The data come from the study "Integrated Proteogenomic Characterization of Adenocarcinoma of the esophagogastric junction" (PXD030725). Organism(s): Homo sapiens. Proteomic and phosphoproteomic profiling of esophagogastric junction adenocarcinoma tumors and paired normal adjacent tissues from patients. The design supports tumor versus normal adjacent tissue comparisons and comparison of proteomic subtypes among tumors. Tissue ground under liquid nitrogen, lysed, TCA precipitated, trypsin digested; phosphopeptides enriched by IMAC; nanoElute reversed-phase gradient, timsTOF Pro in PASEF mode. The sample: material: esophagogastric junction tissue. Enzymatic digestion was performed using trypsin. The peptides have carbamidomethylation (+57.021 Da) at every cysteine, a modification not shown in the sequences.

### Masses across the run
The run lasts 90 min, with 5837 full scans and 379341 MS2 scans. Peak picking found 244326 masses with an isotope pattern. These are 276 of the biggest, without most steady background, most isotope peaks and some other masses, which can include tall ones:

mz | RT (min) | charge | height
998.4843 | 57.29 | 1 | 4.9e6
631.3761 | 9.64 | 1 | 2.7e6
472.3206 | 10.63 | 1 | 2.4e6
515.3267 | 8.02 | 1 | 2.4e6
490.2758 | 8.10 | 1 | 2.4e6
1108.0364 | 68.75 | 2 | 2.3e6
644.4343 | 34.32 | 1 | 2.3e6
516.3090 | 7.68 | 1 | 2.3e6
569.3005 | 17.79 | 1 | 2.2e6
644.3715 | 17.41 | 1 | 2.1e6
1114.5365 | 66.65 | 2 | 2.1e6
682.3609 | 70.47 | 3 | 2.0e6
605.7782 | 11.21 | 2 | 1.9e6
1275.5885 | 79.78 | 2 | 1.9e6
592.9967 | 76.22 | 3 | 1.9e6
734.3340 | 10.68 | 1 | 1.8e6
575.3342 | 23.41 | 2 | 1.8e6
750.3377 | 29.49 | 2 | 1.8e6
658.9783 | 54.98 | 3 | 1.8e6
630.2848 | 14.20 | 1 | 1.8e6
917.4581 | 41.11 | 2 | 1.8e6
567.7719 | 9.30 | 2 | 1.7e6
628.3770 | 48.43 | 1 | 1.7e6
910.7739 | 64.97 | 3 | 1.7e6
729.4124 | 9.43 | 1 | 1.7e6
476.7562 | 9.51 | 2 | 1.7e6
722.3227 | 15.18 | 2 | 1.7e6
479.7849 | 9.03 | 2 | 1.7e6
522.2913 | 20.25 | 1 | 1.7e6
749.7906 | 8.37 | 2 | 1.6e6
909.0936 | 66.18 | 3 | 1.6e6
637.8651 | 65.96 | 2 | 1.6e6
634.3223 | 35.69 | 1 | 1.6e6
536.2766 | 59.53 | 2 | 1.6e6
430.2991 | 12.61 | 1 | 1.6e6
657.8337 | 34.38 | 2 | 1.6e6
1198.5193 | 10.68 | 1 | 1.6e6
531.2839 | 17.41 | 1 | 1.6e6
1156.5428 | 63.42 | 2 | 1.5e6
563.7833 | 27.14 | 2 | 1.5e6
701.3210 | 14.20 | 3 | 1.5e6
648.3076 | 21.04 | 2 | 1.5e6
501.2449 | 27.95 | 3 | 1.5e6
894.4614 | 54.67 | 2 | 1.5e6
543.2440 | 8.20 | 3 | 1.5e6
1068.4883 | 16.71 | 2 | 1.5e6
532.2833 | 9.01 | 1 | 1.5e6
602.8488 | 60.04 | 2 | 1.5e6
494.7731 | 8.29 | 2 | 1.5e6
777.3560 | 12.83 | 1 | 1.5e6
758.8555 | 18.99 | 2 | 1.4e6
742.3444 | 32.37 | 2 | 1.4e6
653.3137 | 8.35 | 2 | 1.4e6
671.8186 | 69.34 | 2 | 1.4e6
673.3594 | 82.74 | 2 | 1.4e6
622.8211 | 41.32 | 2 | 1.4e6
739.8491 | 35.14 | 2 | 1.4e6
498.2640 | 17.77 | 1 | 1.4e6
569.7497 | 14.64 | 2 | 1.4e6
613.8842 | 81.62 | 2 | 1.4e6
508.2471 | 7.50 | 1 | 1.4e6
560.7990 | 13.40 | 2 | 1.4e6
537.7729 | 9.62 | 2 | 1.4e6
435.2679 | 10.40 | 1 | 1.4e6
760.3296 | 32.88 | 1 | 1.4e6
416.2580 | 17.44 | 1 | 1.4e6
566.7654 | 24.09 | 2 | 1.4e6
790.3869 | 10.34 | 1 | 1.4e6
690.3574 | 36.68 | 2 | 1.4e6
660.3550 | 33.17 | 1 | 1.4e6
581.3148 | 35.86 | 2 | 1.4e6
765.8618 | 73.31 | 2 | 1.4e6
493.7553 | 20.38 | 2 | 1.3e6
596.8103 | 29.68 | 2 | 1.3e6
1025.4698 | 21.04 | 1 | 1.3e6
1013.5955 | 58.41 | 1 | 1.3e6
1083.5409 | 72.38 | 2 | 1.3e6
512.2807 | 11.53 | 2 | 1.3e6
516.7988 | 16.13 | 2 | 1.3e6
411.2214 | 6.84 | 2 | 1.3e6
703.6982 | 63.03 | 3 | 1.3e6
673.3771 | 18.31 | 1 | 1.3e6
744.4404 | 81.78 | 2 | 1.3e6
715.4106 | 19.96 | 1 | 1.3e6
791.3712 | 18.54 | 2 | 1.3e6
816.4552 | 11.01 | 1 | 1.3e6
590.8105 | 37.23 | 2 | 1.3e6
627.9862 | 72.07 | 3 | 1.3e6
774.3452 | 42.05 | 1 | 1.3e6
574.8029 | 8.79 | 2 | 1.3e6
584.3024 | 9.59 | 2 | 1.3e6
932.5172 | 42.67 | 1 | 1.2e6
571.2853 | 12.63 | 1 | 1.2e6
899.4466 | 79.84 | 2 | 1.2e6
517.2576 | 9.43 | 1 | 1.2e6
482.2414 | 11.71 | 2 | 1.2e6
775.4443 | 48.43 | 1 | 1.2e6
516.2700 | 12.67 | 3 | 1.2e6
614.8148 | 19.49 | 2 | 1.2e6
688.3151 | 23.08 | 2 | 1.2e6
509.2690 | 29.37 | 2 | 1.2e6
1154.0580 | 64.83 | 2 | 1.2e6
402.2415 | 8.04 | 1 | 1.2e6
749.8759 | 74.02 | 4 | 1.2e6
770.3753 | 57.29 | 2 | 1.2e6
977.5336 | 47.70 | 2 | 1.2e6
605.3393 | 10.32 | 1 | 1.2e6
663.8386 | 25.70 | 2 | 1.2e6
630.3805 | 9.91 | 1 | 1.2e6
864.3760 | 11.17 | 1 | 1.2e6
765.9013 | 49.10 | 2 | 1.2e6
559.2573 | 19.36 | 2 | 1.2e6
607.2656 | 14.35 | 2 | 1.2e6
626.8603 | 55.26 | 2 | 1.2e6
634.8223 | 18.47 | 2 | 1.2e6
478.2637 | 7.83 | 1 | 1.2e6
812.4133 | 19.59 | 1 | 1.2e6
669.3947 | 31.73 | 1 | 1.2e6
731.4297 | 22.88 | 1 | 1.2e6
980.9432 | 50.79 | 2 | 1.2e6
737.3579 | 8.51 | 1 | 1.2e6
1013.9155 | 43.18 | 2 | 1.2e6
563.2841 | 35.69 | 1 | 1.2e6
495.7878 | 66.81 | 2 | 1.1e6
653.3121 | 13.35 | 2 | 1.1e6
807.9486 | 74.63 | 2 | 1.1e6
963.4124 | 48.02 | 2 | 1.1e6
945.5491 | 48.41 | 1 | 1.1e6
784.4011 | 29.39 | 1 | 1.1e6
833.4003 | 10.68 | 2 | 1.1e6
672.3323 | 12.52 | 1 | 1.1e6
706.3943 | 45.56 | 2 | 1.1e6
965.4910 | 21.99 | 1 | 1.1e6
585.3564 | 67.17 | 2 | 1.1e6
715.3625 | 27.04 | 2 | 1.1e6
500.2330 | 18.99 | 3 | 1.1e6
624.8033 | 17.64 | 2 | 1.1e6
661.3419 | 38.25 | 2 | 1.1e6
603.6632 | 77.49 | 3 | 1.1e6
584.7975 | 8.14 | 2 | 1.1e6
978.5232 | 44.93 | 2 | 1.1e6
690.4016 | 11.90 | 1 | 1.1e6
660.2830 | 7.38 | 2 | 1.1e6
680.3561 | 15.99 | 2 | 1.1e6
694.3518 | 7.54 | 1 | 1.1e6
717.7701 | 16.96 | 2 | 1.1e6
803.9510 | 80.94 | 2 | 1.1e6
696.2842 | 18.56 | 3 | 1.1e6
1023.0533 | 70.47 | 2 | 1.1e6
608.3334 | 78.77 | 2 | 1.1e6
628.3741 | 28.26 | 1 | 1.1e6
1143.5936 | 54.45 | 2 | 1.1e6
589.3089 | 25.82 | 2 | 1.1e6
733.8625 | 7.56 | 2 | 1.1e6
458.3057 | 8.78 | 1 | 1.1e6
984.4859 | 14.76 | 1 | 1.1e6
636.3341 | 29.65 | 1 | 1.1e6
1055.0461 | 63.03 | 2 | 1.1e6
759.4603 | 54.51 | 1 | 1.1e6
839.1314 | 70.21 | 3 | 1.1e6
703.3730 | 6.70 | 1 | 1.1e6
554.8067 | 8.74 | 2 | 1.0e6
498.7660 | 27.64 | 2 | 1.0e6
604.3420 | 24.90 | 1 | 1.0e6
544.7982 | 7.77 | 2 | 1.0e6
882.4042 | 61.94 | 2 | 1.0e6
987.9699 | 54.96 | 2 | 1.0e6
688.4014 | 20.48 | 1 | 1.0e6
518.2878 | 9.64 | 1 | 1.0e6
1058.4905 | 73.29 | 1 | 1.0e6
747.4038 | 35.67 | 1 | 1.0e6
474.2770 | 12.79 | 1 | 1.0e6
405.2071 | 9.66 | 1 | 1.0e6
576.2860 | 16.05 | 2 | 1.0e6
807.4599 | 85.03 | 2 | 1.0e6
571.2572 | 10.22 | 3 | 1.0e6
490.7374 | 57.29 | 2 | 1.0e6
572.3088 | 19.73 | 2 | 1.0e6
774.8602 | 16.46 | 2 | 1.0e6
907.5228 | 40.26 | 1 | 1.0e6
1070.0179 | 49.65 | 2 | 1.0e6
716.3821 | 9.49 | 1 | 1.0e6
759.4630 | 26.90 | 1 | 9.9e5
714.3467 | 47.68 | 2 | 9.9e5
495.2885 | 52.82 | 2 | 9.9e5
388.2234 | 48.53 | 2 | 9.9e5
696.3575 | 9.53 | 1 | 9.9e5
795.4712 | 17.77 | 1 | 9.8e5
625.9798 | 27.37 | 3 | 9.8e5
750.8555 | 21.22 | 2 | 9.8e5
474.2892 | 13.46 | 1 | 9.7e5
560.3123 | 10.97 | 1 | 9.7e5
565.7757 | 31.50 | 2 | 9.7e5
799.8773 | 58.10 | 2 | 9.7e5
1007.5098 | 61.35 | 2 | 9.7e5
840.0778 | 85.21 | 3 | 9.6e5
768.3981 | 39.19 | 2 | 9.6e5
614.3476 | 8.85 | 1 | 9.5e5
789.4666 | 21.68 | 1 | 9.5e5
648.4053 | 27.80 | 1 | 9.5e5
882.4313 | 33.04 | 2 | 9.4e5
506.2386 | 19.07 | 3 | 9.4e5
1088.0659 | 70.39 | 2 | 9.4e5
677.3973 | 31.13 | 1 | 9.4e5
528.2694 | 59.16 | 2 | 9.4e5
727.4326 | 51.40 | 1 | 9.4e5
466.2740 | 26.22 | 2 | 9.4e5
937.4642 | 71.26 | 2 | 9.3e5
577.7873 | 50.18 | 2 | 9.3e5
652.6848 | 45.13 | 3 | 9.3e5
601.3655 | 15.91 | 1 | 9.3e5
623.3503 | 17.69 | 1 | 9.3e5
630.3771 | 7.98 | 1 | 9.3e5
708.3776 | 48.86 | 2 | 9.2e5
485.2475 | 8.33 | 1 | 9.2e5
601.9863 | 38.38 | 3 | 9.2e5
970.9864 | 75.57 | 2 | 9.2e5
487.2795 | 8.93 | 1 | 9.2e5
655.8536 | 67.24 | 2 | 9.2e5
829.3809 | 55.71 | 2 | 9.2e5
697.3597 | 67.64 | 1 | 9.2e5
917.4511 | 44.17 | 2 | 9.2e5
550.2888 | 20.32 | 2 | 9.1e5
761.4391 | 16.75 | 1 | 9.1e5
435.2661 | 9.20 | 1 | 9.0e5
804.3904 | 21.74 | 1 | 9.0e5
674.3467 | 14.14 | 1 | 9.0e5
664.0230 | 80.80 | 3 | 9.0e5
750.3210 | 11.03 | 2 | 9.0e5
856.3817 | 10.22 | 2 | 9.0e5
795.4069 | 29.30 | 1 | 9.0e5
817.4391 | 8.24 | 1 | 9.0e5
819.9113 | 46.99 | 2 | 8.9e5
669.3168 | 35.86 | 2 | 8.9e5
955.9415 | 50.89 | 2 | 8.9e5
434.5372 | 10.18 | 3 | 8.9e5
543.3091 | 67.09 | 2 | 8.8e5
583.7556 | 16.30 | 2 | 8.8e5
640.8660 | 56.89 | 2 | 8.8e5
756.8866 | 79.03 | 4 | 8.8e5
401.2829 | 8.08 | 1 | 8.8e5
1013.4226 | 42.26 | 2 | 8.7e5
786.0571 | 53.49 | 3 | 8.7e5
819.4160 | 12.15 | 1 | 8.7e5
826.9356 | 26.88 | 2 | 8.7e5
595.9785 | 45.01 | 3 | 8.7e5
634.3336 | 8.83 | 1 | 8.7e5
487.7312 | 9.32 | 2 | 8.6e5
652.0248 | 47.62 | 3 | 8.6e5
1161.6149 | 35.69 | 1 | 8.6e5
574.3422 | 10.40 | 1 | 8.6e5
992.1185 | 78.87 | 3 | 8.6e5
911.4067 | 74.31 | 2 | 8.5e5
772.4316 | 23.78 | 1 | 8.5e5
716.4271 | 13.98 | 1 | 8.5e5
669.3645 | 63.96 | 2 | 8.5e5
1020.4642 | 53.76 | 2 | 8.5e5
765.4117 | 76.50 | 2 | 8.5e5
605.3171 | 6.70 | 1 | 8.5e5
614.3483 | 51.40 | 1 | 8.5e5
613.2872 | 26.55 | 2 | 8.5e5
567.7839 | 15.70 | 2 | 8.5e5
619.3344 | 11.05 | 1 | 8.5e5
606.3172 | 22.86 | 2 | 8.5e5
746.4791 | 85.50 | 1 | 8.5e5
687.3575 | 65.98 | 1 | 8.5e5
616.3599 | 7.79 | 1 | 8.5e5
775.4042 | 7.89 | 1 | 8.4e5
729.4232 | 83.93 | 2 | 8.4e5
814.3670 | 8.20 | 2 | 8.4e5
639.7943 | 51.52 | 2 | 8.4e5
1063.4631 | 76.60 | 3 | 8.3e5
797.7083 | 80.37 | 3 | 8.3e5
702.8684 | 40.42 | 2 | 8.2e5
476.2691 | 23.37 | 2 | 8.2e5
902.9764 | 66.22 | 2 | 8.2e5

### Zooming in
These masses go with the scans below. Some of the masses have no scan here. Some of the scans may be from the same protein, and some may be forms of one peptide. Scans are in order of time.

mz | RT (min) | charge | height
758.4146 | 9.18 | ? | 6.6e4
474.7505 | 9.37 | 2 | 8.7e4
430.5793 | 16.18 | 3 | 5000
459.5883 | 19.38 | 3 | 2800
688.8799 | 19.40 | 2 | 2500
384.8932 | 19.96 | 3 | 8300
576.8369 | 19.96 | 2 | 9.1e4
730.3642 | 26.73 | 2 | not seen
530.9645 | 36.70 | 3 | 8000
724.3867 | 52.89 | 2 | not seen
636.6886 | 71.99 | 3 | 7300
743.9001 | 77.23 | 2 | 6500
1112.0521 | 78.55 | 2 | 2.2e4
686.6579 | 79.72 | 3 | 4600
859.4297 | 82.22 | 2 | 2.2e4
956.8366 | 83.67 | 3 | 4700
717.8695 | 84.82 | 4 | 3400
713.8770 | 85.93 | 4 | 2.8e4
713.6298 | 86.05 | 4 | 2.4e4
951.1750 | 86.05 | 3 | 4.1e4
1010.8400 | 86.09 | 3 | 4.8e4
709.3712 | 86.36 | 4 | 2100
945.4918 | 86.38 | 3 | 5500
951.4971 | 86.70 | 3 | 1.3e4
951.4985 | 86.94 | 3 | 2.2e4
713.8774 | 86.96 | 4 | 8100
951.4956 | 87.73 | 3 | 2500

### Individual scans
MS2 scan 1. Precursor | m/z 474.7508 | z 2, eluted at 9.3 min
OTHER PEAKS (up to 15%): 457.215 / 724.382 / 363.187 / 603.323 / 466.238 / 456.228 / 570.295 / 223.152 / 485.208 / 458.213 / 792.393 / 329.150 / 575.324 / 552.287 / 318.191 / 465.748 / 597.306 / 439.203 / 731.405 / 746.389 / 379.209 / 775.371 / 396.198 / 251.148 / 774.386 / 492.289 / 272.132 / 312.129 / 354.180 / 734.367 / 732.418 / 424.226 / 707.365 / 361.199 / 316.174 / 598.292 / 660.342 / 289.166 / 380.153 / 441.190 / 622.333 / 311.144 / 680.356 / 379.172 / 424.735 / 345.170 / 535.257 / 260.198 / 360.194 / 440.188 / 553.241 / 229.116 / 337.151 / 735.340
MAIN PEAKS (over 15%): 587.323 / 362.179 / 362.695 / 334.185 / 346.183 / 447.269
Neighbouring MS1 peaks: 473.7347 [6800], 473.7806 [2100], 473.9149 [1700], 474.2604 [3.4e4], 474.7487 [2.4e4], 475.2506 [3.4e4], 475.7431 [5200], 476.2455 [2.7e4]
Peptide call: [-18.0106]-ELHIQGNR
Conf.: 75%
Alternative assignments: another sequence or form 25%
From: Ras suppressor protein 1 (RSU1, Q15404), if the peptide is right
Peak assignments: 346.183 [y3+] | 587.323 [y5+] | 724.382 [y6+] | 362.695 [y6++] | 362.179 [b3+] | 603.323 [b5+] | 660.342 [b6+] | 774.386 [b7+] | 272.132 [y2-NH3+] | 456.228 [y4-H2O+] | 457.215 [y4-NH3+] | 570.295 [y5-NH3+] | 354.180 [y6-NH3++] | 334.185 [a3+] | 575.324 [a5+] | 746.389 [a7+] | 465.748 [parent-H2O++] | 466.238 [parent-NH3++] | 223.152 [internal-LH-CO] | 251.148 [internal-LH] | 379.209 [internal-HIQ] | 492.289 [internal-LHIQ]

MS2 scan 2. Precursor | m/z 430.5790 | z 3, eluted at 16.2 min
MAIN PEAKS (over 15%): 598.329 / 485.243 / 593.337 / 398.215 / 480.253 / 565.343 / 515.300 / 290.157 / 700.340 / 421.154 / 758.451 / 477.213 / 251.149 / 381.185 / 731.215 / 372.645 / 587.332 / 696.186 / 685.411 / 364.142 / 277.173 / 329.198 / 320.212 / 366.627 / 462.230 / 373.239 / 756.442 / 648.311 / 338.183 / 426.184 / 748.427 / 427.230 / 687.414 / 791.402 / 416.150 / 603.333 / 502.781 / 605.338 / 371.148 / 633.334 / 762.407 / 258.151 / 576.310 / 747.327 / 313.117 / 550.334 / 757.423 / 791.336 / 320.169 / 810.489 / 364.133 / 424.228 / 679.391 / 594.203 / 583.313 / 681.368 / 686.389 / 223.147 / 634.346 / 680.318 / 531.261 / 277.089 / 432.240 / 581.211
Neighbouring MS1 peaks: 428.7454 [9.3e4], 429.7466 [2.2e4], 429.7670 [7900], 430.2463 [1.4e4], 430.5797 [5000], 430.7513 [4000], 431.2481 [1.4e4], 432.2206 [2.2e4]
Peptide call: HITQLVLSHNK
Conf.: 99%
Alternative assignments: nothing close
From: Ras suppressor protein 1 (RSU1, Q15404)
Peak assignments: 398.215 [y3+] | 485.243 [y4+] | 598.329 [y5+] | 810.489 [y7+] | 251.149 [b2+] | 480.253 [b4+] | 593.337 [b5+] | 515.300 [b9++] | 381.185 [y3-NH3+] | 679.391 [y6-H2O+] | 576.310 [b5-NH3+] | 565.343 [a5+] | 320.169 [internal-LSH-H2O] | 338.183 [internal-LSH]

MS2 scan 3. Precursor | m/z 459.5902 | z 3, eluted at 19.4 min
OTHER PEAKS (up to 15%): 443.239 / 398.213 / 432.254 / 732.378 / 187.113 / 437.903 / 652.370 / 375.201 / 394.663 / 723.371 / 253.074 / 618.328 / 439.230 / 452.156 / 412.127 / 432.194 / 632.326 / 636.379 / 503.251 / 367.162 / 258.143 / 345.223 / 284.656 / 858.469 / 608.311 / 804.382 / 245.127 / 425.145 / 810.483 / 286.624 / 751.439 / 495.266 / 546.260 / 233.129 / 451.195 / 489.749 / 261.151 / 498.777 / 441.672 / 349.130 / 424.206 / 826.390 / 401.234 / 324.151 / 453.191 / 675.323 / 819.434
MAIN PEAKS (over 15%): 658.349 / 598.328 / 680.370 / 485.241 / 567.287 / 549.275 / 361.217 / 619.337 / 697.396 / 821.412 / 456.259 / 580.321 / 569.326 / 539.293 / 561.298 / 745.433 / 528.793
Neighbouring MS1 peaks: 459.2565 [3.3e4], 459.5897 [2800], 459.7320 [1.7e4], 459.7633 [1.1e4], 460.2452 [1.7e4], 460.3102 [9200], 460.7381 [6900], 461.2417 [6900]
Against scan 2, this peptide measures about 87.03 Da heavier. The peaks in common include scan 2's y3+, y4+, y5+ and y7+. Moved by the same mass: scan 2's b4+ to 567.287 (b5+ here), b5+ to 680.370 (b6+ here).
Peptide call: SHITQLVLSHNK
Conf.: 98%
Alternative assignments: nothing close
From: Ras suppressor protein 1 (RSU1, Q15404)
Peak assignments: 398.213 [y3+] | 485.241 [y4+] | 598.328 [y5+] | 697.396 [y6+] | 810.483 [y7+] | 439.230 [b4+] | 567.287 [b5+] | 680.370 [b6+] | 580.321 [y5-H2O+] | 549.275 [b5-H2O+] | 539.293 [a5+]

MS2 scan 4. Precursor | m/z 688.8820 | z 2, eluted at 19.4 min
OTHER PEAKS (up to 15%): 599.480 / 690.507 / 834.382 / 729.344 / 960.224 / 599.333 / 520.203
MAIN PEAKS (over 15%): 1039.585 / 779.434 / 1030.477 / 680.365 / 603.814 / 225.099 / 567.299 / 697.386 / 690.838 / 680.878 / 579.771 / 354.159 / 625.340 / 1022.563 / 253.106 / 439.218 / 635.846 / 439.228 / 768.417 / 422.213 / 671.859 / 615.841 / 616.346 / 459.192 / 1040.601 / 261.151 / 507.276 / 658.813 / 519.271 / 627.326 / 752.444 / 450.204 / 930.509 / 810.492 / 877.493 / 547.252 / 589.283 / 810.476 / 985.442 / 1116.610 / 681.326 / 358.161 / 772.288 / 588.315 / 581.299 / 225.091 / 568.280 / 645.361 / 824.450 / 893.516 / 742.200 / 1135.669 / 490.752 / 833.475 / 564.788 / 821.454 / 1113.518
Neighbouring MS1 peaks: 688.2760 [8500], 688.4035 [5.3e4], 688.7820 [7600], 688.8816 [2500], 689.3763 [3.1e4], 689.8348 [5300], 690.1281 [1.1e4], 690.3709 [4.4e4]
The same neutral mass as scan 3, at another charge and at about the same time. Shared peaks include that scan's b4+, b5+, b6+, y6+ and y7+.
Peptide call: SHITQLVLSHNK
Conf.: 99%
Alternative assignments: nothing close
From: Ras suppressor protein 1 (RSU1, Q15404)
Peak assignments: 261.151 [y2+] | 697.386 [y6+] | 810.476 [y7+] | 1039.585 [y9+] | 645.361 [y11++] | 225.099 [b2+] | 439.228 [b4+] | 567.299 [b5+] | 680.365 [b6+] | 779.434 [b7+] | 1116.610 [b10+] | 615.841 [b11++] | 581.299 [y5-NH3+] | 1022.563 [y9-NH3+] | 1135.669 [y10-NH3+] | 616.346 [b11++ 13C]

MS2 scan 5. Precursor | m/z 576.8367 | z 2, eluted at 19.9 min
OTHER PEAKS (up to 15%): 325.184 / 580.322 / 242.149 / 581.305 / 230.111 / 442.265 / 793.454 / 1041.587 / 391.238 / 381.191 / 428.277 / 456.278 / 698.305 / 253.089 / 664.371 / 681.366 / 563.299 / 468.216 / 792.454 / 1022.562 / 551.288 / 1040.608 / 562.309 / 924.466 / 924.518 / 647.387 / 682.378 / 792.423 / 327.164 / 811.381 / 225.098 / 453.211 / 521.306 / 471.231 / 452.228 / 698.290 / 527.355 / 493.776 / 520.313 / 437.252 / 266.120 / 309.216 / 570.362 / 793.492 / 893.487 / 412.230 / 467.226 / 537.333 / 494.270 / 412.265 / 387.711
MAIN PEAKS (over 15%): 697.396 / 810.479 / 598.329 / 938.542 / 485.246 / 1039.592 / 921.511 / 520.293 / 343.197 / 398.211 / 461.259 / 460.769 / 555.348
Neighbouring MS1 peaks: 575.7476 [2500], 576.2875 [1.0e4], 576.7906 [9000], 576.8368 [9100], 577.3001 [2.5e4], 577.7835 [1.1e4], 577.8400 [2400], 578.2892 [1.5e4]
Against scan 2, the neutral mass is about 137.06 Da lighter. Shared peaks include that scan's y3+, y4+, y5+ and y7+. Moved by the same mass: scan 2's b4+ to 343.197 (b3+ here), b5+ to 456.278 (b4+ here).
Peptide call: ITQLVLSHNK
Conf.: 99%
Alternative assignments: nothing close
From: Ras suppressor protein 1 (RSU1, Q15404)
Peak assignments: 398.211 [y3+] | 485.246 [y4+] | 598.329 [y5+] | 697.396 [y6+] | 810.479 [y7+] | 938.542 [y8+] | 1039.592 [y9+] | 520.293 [y9++] | 343.197 [b3+] | 456.278 [b4+] | 555.348 [b5+] | 381.191 [y3-NH3+] | 468.216 [y4-NH3+] | 580.322 [y5-H2O+] | 581.305 [y5-NH3+] | 793.454 [y7-NH3+] | 921.511 [y8-NH3+] | 460.769 [y8-H2O++] | 461.259 [y8-NH3++] | 1022.562 [y9-NH3+] | 325.184 [b3-H2O+] | 537.333 [b5-H2O+] | 527.355 [a5+] | 225.098 [internal-SH] | 230.111 [internal-TQ] | 242.149 [internal-QL] | 437.252 [internal-VLSH] | 442.265 [internal-TQLV]

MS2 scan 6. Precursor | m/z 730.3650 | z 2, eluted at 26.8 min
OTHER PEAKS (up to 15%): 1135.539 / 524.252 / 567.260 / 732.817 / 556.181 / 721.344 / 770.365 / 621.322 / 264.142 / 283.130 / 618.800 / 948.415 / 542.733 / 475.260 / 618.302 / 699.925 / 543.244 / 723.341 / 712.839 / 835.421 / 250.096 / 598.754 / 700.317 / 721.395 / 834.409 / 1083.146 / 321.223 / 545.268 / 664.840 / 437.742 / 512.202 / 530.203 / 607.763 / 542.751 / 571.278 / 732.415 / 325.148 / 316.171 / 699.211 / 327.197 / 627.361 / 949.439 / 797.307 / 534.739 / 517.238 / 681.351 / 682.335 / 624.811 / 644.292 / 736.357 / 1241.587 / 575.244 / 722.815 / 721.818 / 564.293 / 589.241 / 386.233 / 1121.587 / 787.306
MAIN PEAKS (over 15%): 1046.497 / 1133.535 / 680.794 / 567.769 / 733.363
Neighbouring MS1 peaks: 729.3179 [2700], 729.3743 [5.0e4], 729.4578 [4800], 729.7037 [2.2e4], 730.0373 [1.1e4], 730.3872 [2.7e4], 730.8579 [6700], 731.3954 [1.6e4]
Peptide call: VGGLSPDTSEEQIK
Conf.: 90%
Alternative assignments: nothing close
From: Heterogeneous nuclear ribonucleoprotein D-like (HNRNPDL, O14979)
Peak assignments: 733.363 [y6+] | 834.409 [y7+] | 949.439 [y8+] | 1046.497 [y9+] | 1133.535 [y10+] | 567.260 [y10++] | 327.197 [b4+] | 721.344 [parent-H2O++] | 530.203 [internal-PDTSE]

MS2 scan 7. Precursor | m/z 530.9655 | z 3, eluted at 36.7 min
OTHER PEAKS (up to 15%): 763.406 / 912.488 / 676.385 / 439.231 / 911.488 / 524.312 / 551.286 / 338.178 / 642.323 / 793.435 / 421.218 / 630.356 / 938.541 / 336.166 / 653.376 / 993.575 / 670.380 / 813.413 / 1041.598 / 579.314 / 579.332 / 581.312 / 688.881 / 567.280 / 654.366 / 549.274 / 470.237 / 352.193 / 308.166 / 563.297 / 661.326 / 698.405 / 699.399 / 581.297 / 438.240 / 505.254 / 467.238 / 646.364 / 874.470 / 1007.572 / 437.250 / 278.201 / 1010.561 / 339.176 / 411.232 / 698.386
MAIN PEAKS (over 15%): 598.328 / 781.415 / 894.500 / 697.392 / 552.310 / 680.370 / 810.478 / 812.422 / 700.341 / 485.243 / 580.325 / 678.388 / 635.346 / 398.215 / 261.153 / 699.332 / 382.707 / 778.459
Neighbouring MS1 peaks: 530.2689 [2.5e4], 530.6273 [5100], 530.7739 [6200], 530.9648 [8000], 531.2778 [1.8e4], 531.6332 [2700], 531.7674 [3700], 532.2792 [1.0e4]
Compared with scan 4, the neutral mass is about 214.13 Da heavier. The peaks in common include scan 4's y2+, y6+ and y7+. Moved by the same mass: scan 4's b2+ to 439.231 (b4+ here), b5+ to 781.415 (b7+ here), b6+ to 894.500 (b8+ here), b7+ to 993.575 (b9+ here).
Peptide call: TLSHITQLVLSHNK
Conf.: 99%
Alternative assignments: nothing close
From: Ras suppressor protein 1 (RSU1, Q15404)
Peak assignments: 261.153 [y2+] | 398.215 [y3+] | 485.243 [y4+] | 598.328 [y5+] | 697.392 [y6+] | 810.478 [y7+] | 938.541 [y8+] | 688.881 [y12++] | 439.231 [b4+] | 552.310 [b5+] | 781.415 [b7+] | 894.500 [b8+] | 993.575 [b9+] | 467.238 [y4-H2O+] | 580.325 [y5-H2O+] | 581.297 [y5-NH3+] | 680.370 [y6-NH3+] | 421.218 [b4-H2O+] | 635.346 [b6-H2O+] | 763.406 [b7-H2O+] | 411.232 [a4+] | 524.312 [a5+] | 338.178 [internal-LSH] | 352.193 [internal-HIT] | 437.250 [internal-VLSH]

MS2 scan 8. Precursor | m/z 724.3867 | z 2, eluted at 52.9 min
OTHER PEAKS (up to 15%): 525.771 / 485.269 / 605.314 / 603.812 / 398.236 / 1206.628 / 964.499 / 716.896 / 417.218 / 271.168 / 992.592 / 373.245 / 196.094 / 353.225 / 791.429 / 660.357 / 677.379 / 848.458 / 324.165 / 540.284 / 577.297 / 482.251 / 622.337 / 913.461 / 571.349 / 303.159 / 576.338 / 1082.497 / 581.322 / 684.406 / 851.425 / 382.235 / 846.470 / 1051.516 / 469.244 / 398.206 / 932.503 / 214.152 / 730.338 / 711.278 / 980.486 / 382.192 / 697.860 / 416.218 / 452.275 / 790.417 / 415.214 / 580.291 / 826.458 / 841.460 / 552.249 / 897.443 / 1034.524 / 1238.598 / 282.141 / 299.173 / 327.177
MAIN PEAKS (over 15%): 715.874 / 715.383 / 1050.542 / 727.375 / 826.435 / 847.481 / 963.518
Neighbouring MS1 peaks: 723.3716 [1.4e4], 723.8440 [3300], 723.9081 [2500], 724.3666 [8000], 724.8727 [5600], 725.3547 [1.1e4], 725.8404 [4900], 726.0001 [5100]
Peptide call: QLGVSHVFEYIR
Conf.: 99%
Alternative assignments: nothing close
From: Ras suppressor protein 1 (RSU1, Q15404)
Peak assignments: 727.375 [y5+] | 826.435 [y6+] | 963.518 [y7+] | 482.251 [y7++] | 1050.542 [y8+] | 525.771 [y8++] | 1206.628 [y10+] | 603.812 [y10++] | 660.357 [y11++] | 299.173 [b3+] | 398.236 [b4+] | 485.269 [b5+] | 622.337 [b6+] | 282.141 [b3-NH3+] | 605.314 [b6-NH3+] | 303.159 [b6-NH3++] | 851.425 [b8-NH3+] | 980.486 [b9-NH3+] | 214.152 [a2+] | 715.383 [parent-H2O++] | 715.874 [parent-NH3++] | 324.165 [internal-VSH]

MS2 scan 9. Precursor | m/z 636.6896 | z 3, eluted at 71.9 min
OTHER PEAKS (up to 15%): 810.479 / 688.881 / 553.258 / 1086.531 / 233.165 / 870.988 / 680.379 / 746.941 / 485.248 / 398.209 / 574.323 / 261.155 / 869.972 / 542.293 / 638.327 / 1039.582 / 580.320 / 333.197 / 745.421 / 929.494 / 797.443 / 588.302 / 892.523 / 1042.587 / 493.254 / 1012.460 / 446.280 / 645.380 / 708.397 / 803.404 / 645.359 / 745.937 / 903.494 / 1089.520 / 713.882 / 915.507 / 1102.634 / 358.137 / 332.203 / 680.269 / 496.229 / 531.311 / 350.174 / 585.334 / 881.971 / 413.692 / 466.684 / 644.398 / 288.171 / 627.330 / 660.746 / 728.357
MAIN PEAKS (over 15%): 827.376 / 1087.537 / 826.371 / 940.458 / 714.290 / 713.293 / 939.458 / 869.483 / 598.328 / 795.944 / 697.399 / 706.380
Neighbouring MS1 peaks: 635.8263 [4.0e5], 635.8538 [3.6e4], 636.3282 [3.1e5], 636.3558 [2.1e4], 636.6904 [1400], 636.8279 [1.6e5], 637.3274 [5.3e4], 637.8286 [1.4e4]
Compared with scan 7, the neutral mass is about 317.17 Da heavier. Recurring here: that scan's y2+, y3+, y4+, y5+, y6+, y7+ and y12++. Moved by the same mass: that scan's b5+ to 869.483 (b8+ here).
Peptide call: GLFTLSHITQLVLSHNK
Conf.: 99%
Alternative assignments: nothing close
From: Ras suppressor protein 1 (RSU1, Q15404)
Peak assignments: 261.155 [y2+] | 398.209 [y3+] | 485.248 [y4+] | 598.328 [y5+] | 697.399 [y6+] | 810.479 [y7+] | 1039.582 [y9+] | 645.380 [y11++] | 688.881 [y12++] | 745.421 [y13++] | 795.944 [y14++] | 869.483 [b8+] | 580.320 [y5-H2O+] | 680.379 [y6-NH3+]

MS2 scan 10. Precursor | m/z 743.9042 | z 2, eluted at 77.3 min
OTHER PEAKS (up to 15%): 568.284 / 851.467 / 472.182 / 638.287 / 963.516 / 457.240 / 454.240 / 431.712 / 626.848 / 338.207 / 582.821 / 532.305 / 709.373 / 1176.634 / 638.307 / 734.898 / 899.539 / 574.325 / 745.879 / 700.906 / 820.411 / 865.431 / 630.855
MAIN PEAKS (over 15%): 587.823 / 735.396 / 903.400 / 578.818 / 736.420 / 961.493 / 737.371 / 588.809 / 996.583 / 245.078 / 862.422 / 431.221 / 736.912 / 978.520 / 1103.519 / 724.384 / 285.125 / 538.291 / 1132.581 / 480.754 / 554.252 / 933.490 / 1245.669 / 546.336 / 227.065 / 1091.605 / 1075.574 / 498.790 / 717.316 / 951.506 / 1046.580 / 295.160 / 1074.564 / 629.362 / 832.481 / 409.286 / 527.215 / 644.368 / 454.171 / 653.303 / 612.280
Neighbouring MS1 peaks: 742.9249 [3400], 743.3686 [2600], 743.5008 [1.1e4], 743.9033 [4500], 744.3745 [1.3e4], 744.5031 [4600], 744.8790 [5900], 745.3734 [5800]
Peptide call: QLLNCLHVITLY
Conf.: 85%
Alternative assignments: another sequence or form 15%
From: Glycogen phosphorylase, muscle form (PYGM, P11217)
Peak assignments: 1132.581 [y9+] | 1245.669 [y10+] | 978.520 [b8+] | 1091.605 [b9+] | 338.207 [b3-NH3+] | 612.280 [b5-NH3+] | 724.384 [b6-H2O+] | 862.422 [b7-NH3+] | 431.221 [b7-H2O++] | 431.712 [b7-NH3++] | 961.493 [b8-NH3+] | 480.754 [b8-H2O++] | 587.823 [b10-H2O++] | 644.368 [b11-H2O++] | 734.898 [parent-H2O++] | 735.396 [parent-NH3++]

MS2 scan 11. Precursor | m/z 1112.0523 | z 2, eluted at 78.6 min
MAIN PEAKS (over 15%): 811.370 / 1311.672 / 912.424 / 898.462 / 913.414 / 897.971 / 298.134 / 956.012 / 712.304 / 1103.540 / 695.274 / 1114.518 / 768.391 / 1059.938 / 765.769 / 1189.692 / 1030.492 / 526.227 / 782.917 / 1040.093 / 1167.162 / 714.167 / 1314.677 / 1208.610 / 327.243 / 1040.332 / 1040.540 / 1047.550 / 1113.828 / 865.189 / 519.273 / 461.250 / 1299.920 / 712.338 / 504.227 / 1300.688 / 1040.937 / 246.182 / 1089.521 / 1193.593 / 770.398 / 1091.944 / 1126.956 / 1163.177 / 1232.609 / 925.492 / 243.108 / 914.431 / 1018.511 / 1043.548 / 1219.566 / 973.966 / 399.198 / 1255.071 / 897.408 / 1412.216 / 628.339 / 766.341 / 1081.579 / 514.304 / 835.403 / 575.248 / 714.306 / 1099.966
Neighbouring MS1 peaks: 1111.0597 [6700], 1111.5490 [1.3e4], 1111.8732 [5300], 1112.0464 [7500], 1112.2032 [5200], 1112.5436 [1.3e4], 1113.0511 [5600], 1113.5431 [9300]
Peptide call: AENNPWVTPIADQFQLGVSH
Conf.: 60%
Alternative assignments: another sequence or form 40%
From: Ras suppressor protein 1 (RSU1, Q15404), if the peptide is right
Peak assignments: 243.108 [y2+] | 399.198 [y4+] | 1030.492 [y9+] | 1311.672 [y12+] | 897.971 [y16++] | 526.227 [b5+] | 712.304 [b6+] | 811.370 [b7+] | 912.424 [b8+] | 1193.593 [b11+] | 695.274 [b6-NH3+] | 1103.540 [parent-NH3++]

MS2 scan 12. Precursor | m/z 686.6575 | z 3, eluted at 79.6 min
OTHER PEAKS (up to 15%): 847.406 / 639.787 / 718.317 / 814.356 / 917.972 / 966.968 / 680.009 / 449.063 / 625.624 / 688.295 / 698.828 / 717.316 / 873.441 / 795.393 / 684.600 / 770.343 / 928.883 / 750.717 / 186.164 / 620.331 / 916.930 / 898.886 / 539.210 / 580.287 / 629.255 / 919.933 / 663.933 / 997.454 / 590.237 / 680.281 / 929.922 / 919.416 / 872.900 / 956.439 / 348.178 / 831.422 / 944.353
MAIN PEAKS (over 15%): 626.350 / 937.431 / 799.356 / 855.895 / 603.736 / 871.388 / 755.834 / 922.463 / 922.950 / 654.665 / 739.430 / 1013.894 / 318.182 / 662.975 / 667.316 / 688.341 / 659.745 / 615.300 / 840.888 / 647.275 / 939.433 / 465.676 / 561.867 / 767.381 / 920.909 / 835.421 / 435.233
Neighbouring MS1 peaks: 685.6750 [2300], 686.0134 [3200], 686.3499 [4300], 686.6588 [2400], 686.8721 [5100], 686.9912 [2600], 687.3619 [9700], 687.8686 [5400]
Peptide call: ALYLSDNDFEILPPDIGK with a calcium ion in place of two protons (+37.947 Da) (unlocalised)
Conf.: 40%
Alternative assignments: another sequence or form 60%
From: Ras suppressor protein 1 (RSU1, Q15404), if the peptide is right
Peak assignments: 626.350 [y6+] | 739.430 [y7+] | 755.834 [y13++] | 799.356 [y14++] | 855.895 [y15++] | 937.431 [y16++]

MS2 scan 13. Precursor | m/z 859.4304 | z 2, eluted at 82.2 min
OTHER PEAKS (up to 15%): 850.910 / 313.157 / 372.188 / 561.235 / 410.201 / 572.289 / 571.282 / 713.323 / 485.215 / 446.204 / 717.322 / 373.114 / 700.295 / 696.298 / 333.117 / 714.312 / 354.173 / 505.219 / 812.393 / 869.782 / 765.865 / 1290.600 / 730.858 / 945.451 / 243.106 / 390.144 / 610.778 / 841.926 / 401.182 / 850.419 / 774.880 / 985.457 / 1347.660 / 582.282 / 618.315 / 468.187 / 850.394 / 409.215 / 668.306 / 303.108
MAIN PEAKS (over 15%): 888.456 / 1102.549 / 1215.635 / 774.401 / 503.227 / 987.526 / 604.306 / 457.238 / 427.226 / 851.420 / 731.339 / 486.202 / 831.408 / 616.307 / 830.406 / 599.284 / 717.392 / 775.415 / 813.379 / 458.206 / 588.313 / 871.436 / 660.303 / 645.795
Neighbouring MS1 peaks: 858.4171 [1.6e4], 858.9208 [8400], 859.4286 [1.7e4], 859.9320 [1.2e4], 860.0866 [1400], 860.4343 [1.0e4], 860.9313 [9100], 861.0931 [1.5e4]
Peptide call: GISNMLDVNGLFTLSH
Conf.: 99%
Alternative assignments: nothing close
From: Ras suppressor protein 1 (RSU1, Q15404)
Peak assignments: 243.106 [y2+] | 457.238 [y4+] | 604.306 [y5+] | 717.392 [y6+] | 888.456 [y8+] | 987.526 [y9+] | 1102.549 [y10+] | 1215.635 [y11+] | 730.858 [y13++] | 372.188 [b4+] | 503.227 [b5+] | 616.307 [b6+] | 731.339 [b7+] | 830.406 [b8+] | 871.436 [y8-NH3+] | 765.865 [y14-NH3++] | 354.173 [b4-H2O+] | 485.215 [b5-H2O+] | 486.202 [b5-NH3+] | 599.284 [b6-NH3+] | 713.323 [b7-H2O+] | 714.312 [b7-NH3+] | 812.393 [b8-H2O+] | 813.379 [b8-NH3+] | 588.313 [a6+] | 850.419 [parent-H2O++] | 850.910 [parent-NH3++] | 446.204 [internal-ISNM]

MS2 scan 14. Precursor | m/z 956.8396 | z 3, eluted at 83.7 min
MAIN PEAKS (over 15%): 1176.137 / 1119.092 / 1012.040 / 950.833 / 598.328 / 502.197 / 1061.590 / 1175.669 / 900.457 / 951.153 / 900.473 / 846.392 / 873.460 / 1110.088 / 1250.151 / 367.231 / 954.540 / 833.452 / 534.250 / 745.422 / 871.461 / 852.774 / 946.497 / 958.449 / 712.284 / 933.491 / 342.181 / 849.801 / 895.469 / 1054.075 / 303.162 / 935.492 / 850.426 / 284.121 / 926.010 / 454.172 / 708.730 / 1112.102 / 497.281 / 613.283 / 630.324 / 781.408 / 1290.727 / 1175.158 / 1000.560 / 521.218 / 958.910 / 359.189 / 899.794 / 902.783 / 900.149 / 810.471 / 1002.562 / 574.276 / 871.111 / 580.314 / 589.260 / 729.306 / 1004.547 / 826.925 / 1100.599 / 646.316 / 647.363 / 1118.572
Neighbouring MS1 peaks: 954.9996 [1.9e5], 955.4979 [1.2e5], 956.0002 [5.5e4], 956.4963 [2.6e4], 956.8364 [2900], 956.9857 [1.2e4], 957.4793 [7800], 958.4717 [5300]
Relative to scan 9, this peptide measures about 960.45 Da heavier. Recurring here: that scan's y5+, y7+ and y13++.
Peptide call: GISNM[+15.9949]LDVN[+0.9840]GLFTLSHITQLVLSHNK
Conf.: 80%
Alternative assignments: another sequence or form 20%
From: Ras suppressor protein 1 (RSU1, Q15404), if the peptide is right
Peak assignments: 598.328 [y5+] | 810.471 [y7+] | 745.422 [y13++] | 926.010 [y16++] | 954.540 [y17++] | 1012.040 [y18++] | 1061.590 [y19++] | 1119.092 [y20++] | 871.111 [y23+++] | 846.392 [b8+] | 580.314 [y5-H2O+] | 1110.088 [y20-H2O++] | 502.197 [b5-NH3+] | 729.306 [b7-H2O+] | 935.492 [parent-CH4SO+++] | 950.833 [parent-H2O+++] | 951.153 [parent-NH3+++]

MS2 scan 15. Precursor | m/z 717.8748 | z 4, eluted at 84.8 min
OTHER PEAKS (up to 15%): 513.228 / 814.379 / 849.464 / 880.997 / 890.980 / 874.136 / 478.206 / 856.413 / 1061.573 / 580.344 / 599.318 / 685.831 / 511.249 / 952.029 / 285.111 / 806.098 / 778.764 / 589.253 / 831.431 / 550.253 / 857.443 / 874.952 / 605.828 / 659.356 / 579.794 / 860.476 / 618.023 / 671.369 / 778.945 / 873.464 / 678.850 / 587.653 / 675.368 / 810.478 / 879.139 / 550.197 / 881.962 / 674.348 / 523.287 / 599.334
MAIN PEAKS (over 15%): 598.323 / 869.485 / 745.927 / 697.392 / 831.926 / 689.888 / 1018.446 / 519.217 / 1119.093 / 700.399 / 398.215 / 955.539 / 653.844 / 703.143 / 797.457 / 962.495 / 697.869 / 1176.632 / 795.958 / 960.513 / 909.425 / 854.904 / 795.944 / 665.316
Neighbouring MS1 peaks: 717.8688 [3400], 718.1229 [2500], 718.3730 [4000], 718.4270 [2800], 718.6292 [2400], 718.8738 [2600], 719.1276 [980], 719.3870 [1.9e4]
Compared with scan 9, this peptide measures about 960.42 Da heavier. Shared peaks include scan 9's y3+, y5+, y6+, y7+ and y14++.
Peptide call: GISNM[+15.9949]LDVN[+0.9840]GLFTLSHITQLVLSHNK
Conf.: 85%
Alternative assignments: another sequence or form 15%
From: Ras suppressor protein 1 (RSU1, Q15404)
Peak assignments: 398.215 [y3+] | 598.323 [y5+] | 697.392 [y6+] | 810.478 [y7+] | 795.958 [y14++] | 869.485 [y15++] | 1061.573 [y19++] | 1119.093 [y20++] | 519.217 [b5+] | 1018.446 [b10+] | 860.476 [y15-H2O++]

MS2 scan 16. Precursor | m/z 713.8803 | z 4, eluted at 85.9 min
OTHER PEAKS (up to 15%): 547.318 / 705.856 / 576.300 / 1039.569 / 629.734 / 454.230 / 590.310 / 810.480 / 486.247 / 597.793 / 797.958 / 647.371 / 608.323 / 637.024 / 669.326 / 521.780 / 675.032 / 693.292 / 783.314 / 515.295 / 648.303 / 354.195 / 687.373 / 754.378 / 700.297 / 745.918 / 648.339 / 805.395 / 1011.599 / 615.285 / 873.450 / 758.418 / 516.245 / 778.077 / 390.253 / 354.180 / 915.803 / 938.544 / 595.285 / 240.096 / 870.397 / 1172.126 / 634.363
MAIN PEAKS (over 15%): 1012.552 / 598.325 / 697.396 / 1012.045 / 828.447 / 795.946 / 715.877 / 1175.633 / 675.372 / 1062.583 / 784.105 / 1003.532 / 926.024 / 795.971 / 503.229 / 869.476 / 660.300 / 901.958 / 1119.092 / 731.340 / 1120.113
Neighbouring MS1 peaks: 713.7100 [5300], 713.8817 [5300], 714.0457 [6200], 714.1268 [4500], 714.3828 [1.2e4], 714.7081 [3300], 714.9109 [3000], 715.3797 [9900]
Compared with scan 15, this peptide measures about 15.98 Da lighter. The peaks in common include that scan's y5+, y6+, y7+, y14++, y15++ and y20++. Shifted by that mass: that scan's b5+ to 503.229.
Peptide call: GISNMLDVN[+0.9840]GLFTLSHITQLVLSHNK
Conf.: 85%
Alternative assignments: another sequence or form 15%
From: Ras suppressor protein 1 (RSU1, Q15404)
Peak assignments: 598.325 [y5+] | 697.396 [y6+] | 810.480 [y7+] | 938.544 [y8+] | 1039.569 [y9+] | 795.946 [y14++] | 869.476 [y15++] | 926.024 [y16++] | 1012.045 [y18++] | 675.032 [y18+++] | 1119.092 [y20++] | 1175.633 [y21++] | 784.105 [y21+++] | 503.229 [b5+] | 731.340 [b7+] | 1003.532 [y18-NH3++] | 354.180 [b4-H2O+] | 675.372 [y18+++ 13C]

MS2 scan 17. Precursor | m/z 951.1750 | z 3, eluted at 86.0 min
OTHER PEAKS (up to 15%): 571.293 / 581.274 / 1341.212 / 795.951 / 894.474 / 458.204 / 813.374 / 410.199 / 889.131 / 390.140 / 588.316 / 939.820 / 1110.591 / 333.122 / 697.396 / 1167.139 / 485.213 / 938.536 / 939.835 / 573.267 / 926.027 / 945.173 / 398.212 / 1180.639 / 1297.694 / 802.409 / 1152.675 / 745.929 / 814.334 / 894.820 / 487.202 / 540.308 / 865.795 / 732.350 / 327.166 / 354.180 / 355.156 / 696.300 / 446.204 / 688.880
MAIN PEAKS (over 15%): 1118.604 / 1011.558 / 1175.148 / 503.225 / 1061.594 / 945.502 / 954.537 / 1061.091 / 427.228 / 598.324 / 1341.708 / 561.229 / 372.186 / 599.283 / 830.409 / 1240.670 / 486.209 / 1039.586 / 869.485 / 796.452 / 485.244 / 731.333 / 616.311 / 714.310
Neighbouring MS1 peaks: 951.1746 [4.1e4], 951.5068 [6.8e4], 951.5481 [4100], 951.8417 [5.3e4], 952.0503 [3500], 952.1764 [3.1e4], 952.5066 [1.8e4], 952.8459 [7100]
Compared with scan 16, this peptide measures about 0.99 Da lighter. The peaks in common include that scan's b7+, y5+, y6+, y8+, y9+, y14++, y15++ and y16++. Moved by the same mass, divided by the ion's charge: scan 16's y18++ to 1011.558, y20++ to 1118.604, y21++ to 1175.148.
Peptide call: GISNMLDVNGLFTLSHITQLVLSHNK
Conf.: 99%
Alternative assignments: nothing close
From: Ras suppressor protein 1 (RSU1, Q15404)
Peak assignments: 398.212 [y3+] | 485.244 [y4+] | 598.324 [y5+] | 697.396 [y6+] | 938.536 [y8+] | 1039.586 [y9+] | 1152.675 [y10+] | 688.880 [y12++] | 795.951 [y14++] | 869.485 [y15++] | 926.027 [y16++] | 954.537 [y17++] | 1011.558 [y18++] | 1061.091 [y19++] | 1118.604 [y20++] | 1175.148 [y21++] | 1240.670 [y22++] | 1297.694 [y23++] | 1341.212 [y24++] | 894.474 [y24+++] | 372.186 [b4+] | 503.225 [b5+] | 616.311 [b6+] | 731.333 [b7+] | 830.409 [b8+] | 354.180 [b4-H2O+] | 355.156 [b4-NH3+] | 485.213 [b5-H2O+] | 486.209 [b5-NH3+] | 599.283 [b6-NH3+] | 714.310 [b7-NH3+] | 813.374 [b8-NH3+] | 588.316 [a6+] | 802.409 [a8+] | 945.173 [parent-H2O+++] | 945.502 [parent-NH3+++] | 333.122 [internal-SNM] | 446.204 [internal-ISNM] | 796.452 [y14++ 13C] | 1061.594 [y19++ 13C] | 1341.708 [y24++ 13C]

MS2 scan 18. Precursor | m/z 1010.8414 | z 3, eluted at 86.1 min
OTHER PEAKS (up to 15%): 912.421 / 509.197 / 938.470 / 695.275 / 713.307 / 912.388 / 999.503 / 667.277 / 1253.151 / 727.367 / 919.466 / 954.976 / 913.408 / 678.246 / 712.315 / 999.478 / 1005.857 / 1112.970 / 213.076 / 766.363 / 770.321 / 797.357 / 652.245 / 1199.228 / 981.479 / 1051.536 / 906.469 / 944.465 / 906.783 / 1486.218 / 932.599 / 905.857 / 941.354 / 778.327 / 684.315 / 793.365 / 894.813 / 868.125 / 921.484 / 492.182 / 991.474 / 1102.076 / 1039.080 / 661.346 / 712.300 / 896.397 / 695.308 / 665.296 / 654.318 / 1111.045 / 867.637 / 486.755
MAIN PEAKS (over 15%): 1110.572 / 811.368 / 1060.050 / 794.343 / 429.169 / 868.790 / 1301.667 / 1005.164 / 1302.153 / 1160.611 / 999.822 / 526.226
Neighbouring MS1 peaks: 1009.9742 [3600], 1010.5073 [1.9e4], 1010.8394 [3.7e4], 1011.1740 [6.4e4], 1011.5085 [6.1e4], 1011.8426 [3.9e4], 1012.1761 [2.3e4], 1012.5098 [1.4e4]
Peptide call: AENNPWVTPIADQFQLGVSHVFEYIR
Conf.: 90%
Alternative assignments: nothing close
From: Ras suppressor protein 1 (RSU1, Q15404)
Peak assignments: 727.367 [y5+] | 919.466 [y15++] | 954.976 [y16++] | 1060.050 [y18++] | 1110.572 [y19++] | 1253.151 [y21++] | 1301.667 [y22++] | 429.169 [b4+] | 526.226 [b5+] | 712.300 [b6+] | 811.368 [b7+] | 912.421 [b8+] | 1051.536 [y18-NH3++] | 1102.076 [y19-NH3++] | 509.197 [b5-NH3+] | 695.275 [b6-NH3+] | 793.365 [b7-H2O+] | 794.343 [b7-NH3+] | 991.474 [b9-H2O+] | 1005.164 [parent-NH3+++]

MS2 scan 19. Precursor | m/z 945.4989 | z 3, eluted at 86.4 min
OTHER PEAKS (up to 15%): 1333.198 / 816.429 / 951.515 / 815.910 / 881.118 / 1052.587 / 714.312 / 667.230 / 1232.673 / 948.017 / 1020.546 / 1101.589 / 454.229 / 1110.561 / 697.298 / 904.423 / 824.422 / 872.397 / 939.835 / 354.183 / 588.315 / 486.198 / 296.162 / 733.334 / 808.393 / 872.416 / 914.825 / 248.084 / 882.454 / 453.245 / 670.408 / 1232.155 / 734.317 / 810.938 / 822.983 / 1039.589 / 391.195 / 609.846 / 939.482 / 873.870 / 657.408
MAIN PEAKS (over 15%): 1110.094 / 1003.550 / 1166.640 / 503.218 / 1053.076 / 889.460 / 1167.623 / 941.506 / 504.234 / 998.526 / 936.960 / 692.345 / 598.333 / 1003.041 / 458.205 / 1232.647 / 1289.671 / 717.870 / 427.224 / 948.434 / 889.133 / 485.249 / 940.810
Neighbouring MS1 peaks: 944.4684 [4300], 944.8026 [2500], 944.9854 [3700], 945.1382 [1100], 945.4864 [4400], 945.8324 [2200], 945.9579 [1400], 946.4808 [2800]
Peptide call: GISNMLDVN[-17.0265]GLFTLSHITQLVLSHNK
Conf.: 35%
Alternative assignments: another sequence or form 65%
From: Ras suppressor protein 1 (RSU1, Q15404), if the peptide is right
Peak assignments: 485.249 [y4+] | 598.333 [y5+] | 1039.589 [y9+] | 1003.041 [y18++] | 1052.587 [y19++] | 1110.094 [y20++] | 1166.640 [y21++] | 1232.155 [y22++] | 503.218 [b5+] | 1101.589 [y20-NH3++] | 354.183 [b4-H2O+] | 486.198 [b5-NH3+] | 714.312 [b7-NH3+] | 889.460 [b17-H2O++] | 1110.561 [b21-NH3++] | 939.482 [parent-H2O+++] | 939.835 [parent-NH3+++] | 1232.647 [y22++ 13C]

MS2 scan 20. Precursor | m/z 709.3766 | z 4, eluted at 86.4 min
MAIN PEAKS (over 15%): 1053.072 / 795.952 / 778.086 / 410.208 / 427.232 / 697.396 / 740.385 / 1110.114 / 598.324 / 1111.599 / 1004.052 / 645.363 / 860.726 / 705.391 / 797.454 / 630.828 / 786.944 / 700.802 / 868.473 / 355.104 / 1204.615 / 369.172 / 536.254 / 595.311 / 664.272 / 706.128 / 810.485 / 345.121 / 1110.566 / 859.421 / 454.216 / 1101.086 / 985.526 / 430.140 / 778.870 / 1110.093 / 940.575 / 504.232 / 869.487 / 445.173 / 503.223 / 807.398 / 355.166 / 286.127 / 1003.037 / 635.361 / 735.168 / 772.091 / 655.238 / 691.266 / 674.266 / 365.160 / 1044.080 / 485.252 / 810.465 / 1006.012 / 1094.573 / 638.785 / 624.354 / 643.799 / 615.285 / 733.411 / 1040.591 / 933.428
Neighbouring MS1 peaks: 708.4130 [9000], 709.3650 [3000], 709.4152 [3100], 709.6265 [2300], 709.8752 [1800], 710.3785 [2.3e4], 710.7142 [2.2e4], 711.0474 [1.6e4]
Peptide call: GISNMLDVN[-17.0265]GLFTLSHITQLVLSHNK
Conf.: 35%
Alternative assignments: another sequence or form 65%
From: Ras suppressor protein 1 (RSU1, Q15404), if the peptide is right
Peak assignments: 485.252 [y4+] | 598.324 [y5+] | 697.396 [y6+] | 810.485 [y7+] | 645.363 [y11++] | 795.952 [y14++] | 869.487 [y15++] | 1003.037 [y18++] | 1110.093 [y20++] | 740.385 [y20+++] | 778.086 [y21+++] | 503.223 [b5+] | 786.944 [y14-H2O++] | 1044.080 [y19-NH3++] | 1101.086 [y20-H2O++] | 355.166 [b4-NH3+] | 1110.566 [b21-NH3++]

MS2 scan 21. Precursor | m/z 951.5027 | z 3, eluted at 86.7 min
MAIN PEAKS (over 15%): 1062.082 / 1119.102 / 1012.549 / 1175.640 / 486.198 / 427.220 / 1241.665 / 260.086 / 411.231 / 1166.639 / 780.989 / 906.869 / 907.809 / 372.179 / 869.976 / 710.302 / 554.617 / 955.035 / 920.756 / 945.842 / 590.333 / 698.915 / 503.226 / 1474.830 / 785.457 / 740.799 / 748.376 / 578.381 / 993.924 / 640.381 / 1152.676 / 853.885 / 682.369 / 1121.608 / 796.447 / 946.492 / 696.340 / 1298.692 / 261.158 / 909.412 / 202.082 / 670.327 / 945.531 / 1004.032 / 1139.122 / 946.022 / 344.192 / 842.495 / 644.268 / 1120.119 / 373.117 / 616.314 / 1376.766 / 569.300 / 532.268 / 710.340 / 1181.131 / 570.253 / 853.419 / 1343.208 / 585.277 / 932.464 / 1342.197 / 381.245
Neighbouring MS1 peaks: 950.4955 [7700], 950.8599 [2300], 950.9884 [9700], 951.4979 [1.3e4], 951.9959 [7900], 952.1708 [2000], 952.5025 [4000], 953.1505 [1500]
Peptide call: GISNMLDVN[+0.9840]GLFTLSHITQLVLSHNK
Conf.: 35%
Alternative assignments: another sequence or form 65%
From: Ras suppressor protein 1 (RSU1, Q15404), if the peptide is right
Peak assignments: 261.158 [y2+] | 1152.676 [y10+] | 1376.766 [y12+] | 1119.102 [y20++] | 1175.640 [y21++] | 503.226 [b5+] | 616.314 [b6+] | 945.531 [y17-H2O++] | 946.022 [y17-NH3++] | 1166.639 [y21-H2O++] | 486.198 [b5-NH3+]

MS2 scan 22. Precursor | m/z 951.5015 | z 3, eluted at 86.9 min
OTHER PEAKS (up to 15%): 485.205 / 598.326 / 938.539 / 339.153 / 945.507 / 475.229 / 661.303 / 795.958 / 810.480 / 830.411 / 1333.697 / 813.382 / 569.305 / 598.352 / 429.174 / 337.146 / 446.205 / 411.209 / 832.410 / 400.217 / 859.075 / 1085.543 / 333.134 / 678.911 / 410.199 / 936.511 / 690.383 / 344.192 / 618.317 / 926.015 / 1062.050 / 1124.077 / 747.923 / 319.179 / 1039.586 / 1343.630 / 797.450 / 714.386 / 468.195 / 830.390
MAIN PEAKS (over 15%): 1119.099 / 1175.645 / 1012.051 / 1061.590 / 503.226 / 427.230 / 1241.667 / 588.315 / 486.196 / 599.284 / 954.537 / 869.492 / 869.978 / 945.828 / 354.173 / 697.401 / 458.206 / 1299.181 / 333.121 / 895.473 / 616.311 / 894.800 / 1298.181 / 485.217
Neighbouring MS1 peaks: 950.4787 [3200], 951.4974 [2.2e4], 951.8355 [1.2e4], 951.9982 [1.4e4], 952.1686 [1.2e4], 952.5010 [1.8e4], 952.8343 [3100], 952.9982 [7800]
The same neutral mass as scan 16, in a different charge state. Shared peaks include scan 16's y8+, y9+, y14++, y15++, y16++, y18++, y20++ and y21++.
Peptide call: GISNMLDVN[+0.9840]GLFTLSHITQLVLSHNK
Conf.: 98%
Alternative assignments: nothing close
From: Ras suppressor protein 1 (RSU1, Q15404)
Peak assignments: 598.326 [y5+] | 697.401 [y6+] | 810.480 [y7+] | 938.539 [y8+] | 1039.586 [y9+] | 795.958 [y14++] | 869.492 [y15++] | 926.015 [y16++] | 954.537 [y17++] | 1012.051 [y18++] | 1061.590 [y19++] | 1119.099 [y20++] | 1175.645 [y21++] | 1298.181 [y23++] | 894.800 [y24+++] | 503.226 [b5+] | 616.311 [b6+] | 830.411 [b8+] | 354.173 [b4-H2O+] | 485.217 [b5-H2O+] | 486.196 [b5-NH3+] | 599.284 [b6-NH3+] | 813.382 [b8-NH3+] | 475.229 [a5+] | 588.315 [a6+] | 945.507 [parent-H2O+++] | 945.828 [parent-NH3+++] | 333.121 [internal-SNM] | 446.205 [internal-ISNM]

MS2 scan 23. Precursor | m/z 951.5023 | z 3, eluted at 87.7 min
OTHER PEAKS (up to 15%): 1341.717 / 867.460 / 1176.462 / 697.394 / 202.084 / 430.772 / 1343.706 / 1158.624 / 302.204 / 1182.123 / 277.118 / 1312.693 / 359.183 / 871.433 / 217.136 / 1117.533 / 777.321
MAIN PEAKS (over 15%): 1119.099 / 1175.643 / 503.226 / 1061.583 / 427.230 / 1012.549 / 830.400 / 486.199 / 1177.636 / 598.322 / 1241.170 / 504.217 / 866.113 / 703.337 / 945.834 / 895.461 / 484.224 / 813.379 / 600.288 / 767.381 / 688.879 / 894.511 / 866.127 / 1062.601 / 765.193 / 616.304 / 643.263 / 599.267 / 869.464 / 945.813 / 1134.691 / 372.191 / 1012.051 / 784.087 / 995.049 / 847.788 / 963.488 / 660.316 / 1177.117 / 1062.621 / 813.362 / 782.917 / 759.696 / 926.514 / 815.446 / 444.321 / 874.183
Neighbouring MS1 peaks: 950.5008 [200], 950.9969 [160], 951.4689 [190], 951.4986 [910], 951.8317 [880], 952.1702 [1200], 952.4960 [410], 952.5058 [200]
Same precursor as scan 22. The peaks in common include that scan's b6+, b8+, y5+, y6+, y18++, y19++, y20++ and y21++.
Peptide call: GISNMLDVN[+0.9840]GLFTLSHITQLVLSHNK
Conf.: 85%
Alternative assignments: another sequence or form 15%
From: Ras suppressor protein 1 (RSU1, Q15404)
Peak assignments: 598.322 [y5+] | 697.394 [y6+] | 688.879 [y12++] | 1012.051 [y18++] | 1061.583 [y19++] | 1119.099 [y20++] | 1175.643 [y21++] | 1241.170 [y22++] | 1341.717 [y24++] | 372.191 [b4+] | 503.226 [b5+] | 616.304 [b6+] | 830.400 [b8+] | 486.199 [b5-NH3+] | 813.379 [b8-NH3+] | 945.834 [parent-NH3+++]

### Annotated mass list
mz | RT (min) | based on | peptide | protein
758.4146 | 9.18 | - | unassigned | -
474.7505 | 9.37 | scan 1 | [-18.0106]-ELHIQGNR (uncertain) | RSU1, if the peptide is right
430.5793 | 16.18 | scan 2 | HITQLVLSHNK | RSU1
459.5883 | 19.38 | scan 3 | SHITQLVLSHNK | RSU1
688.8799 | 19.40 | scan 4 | SHITQLVLSHNK | RSU1
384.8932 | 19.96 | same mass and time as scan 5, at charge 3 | ITQLVLSHNK | RSU1
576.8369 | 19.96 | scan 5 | ITQLVLSHNK | RSU1
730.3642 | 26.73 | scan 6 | VGGLSPDTSEEQIK | HNRNPDL
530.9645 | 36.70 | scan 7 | TLSHITQLVLSHNK | RSU1
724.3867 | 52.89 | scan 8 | QLGVSHVFEYIR | RSU1
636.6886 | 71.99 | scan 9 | GLFTLSHITQLVLSHNK | RSU1
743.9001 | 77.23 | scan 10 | QLLNCLHVITLY | PYGM
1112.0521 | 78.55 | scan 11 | AENNPWVTPIADQFQLGVSH (uncertain) | RSU1, if the peptide is right
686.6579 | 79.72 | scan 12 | ALYLSDNDFEILPPDIGK with a calcium ion in place of two protons (+37.947 Da) (unlocalised) (only a guess) | RSU1, if the peptide is right
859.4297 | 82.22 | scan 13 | GISNMLDVNGLFTLSH | RSU1
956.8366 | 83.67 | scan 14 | GISNM[+15.9949]LDVN[+0.9840]GLFTLSHITQLVLSHNK (uncertain) | RSU1, if the peptide is right
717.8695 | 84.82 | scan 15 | GISNM[+15.9949]LDVN[+0.9840]GLFTLSHITQLVLSHNK | RSU1
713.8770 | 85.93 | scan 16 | GISNMLDVN[+0.9840]GLFTLSHITQLVLSHNK | RSU1
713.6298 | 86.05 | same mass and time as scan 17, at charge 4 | GISNMLDVNGLFTLSHITQLVLSHNK | RSU1
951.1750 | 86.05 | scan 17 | GISNMLDVNGLFTLSHITQLVLSHNK | RSU1
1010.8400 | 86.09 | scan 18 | AENNPWVTPIADQFQLGVSHVFEYIR | RSU1
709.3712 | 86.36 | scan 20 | GISNMLDVN[-17.0265]GLFTLSHITQLVLSHNK (only a guess) | RSU1, if the peptide is right
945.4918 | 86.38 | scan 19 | GISNMLDVN[-17.0265]GLFTLSHITQLVLSHNK (only a guess) | RSU1, if the peptide is right
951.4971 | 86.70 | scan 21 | GISNMLDVN[+0.9840]GLFTLSHITQLVLSHNK (only a guess) | RSU1, if the peptide is right
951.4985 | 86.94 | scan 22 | GISNMLDVN[+0.9840]GLFTLSHITQLVLSHNK | RSU1
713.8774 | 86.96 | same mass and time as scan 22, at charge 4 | GISNMLDVN[+0.9840]GLFTLSHITQLVLSHNK | RSU1
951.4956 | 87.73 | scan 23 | GISNMLDVN[+0.9840]GLFTLSHITQLVLSHNK | RSU1

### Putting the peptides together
- Scans 2, 3, 4, 5, 7, 8, 9, 13, 15, 16, 17, 18, 22 and 23: 9 peptides of Ras suppressor protein 1 (RSU1, Q15404). These scans cover residues 26-51 and 213-238 of its 277 residues. Scans 1, 11, 12, 14, 19, 20 and 21 may belong here too.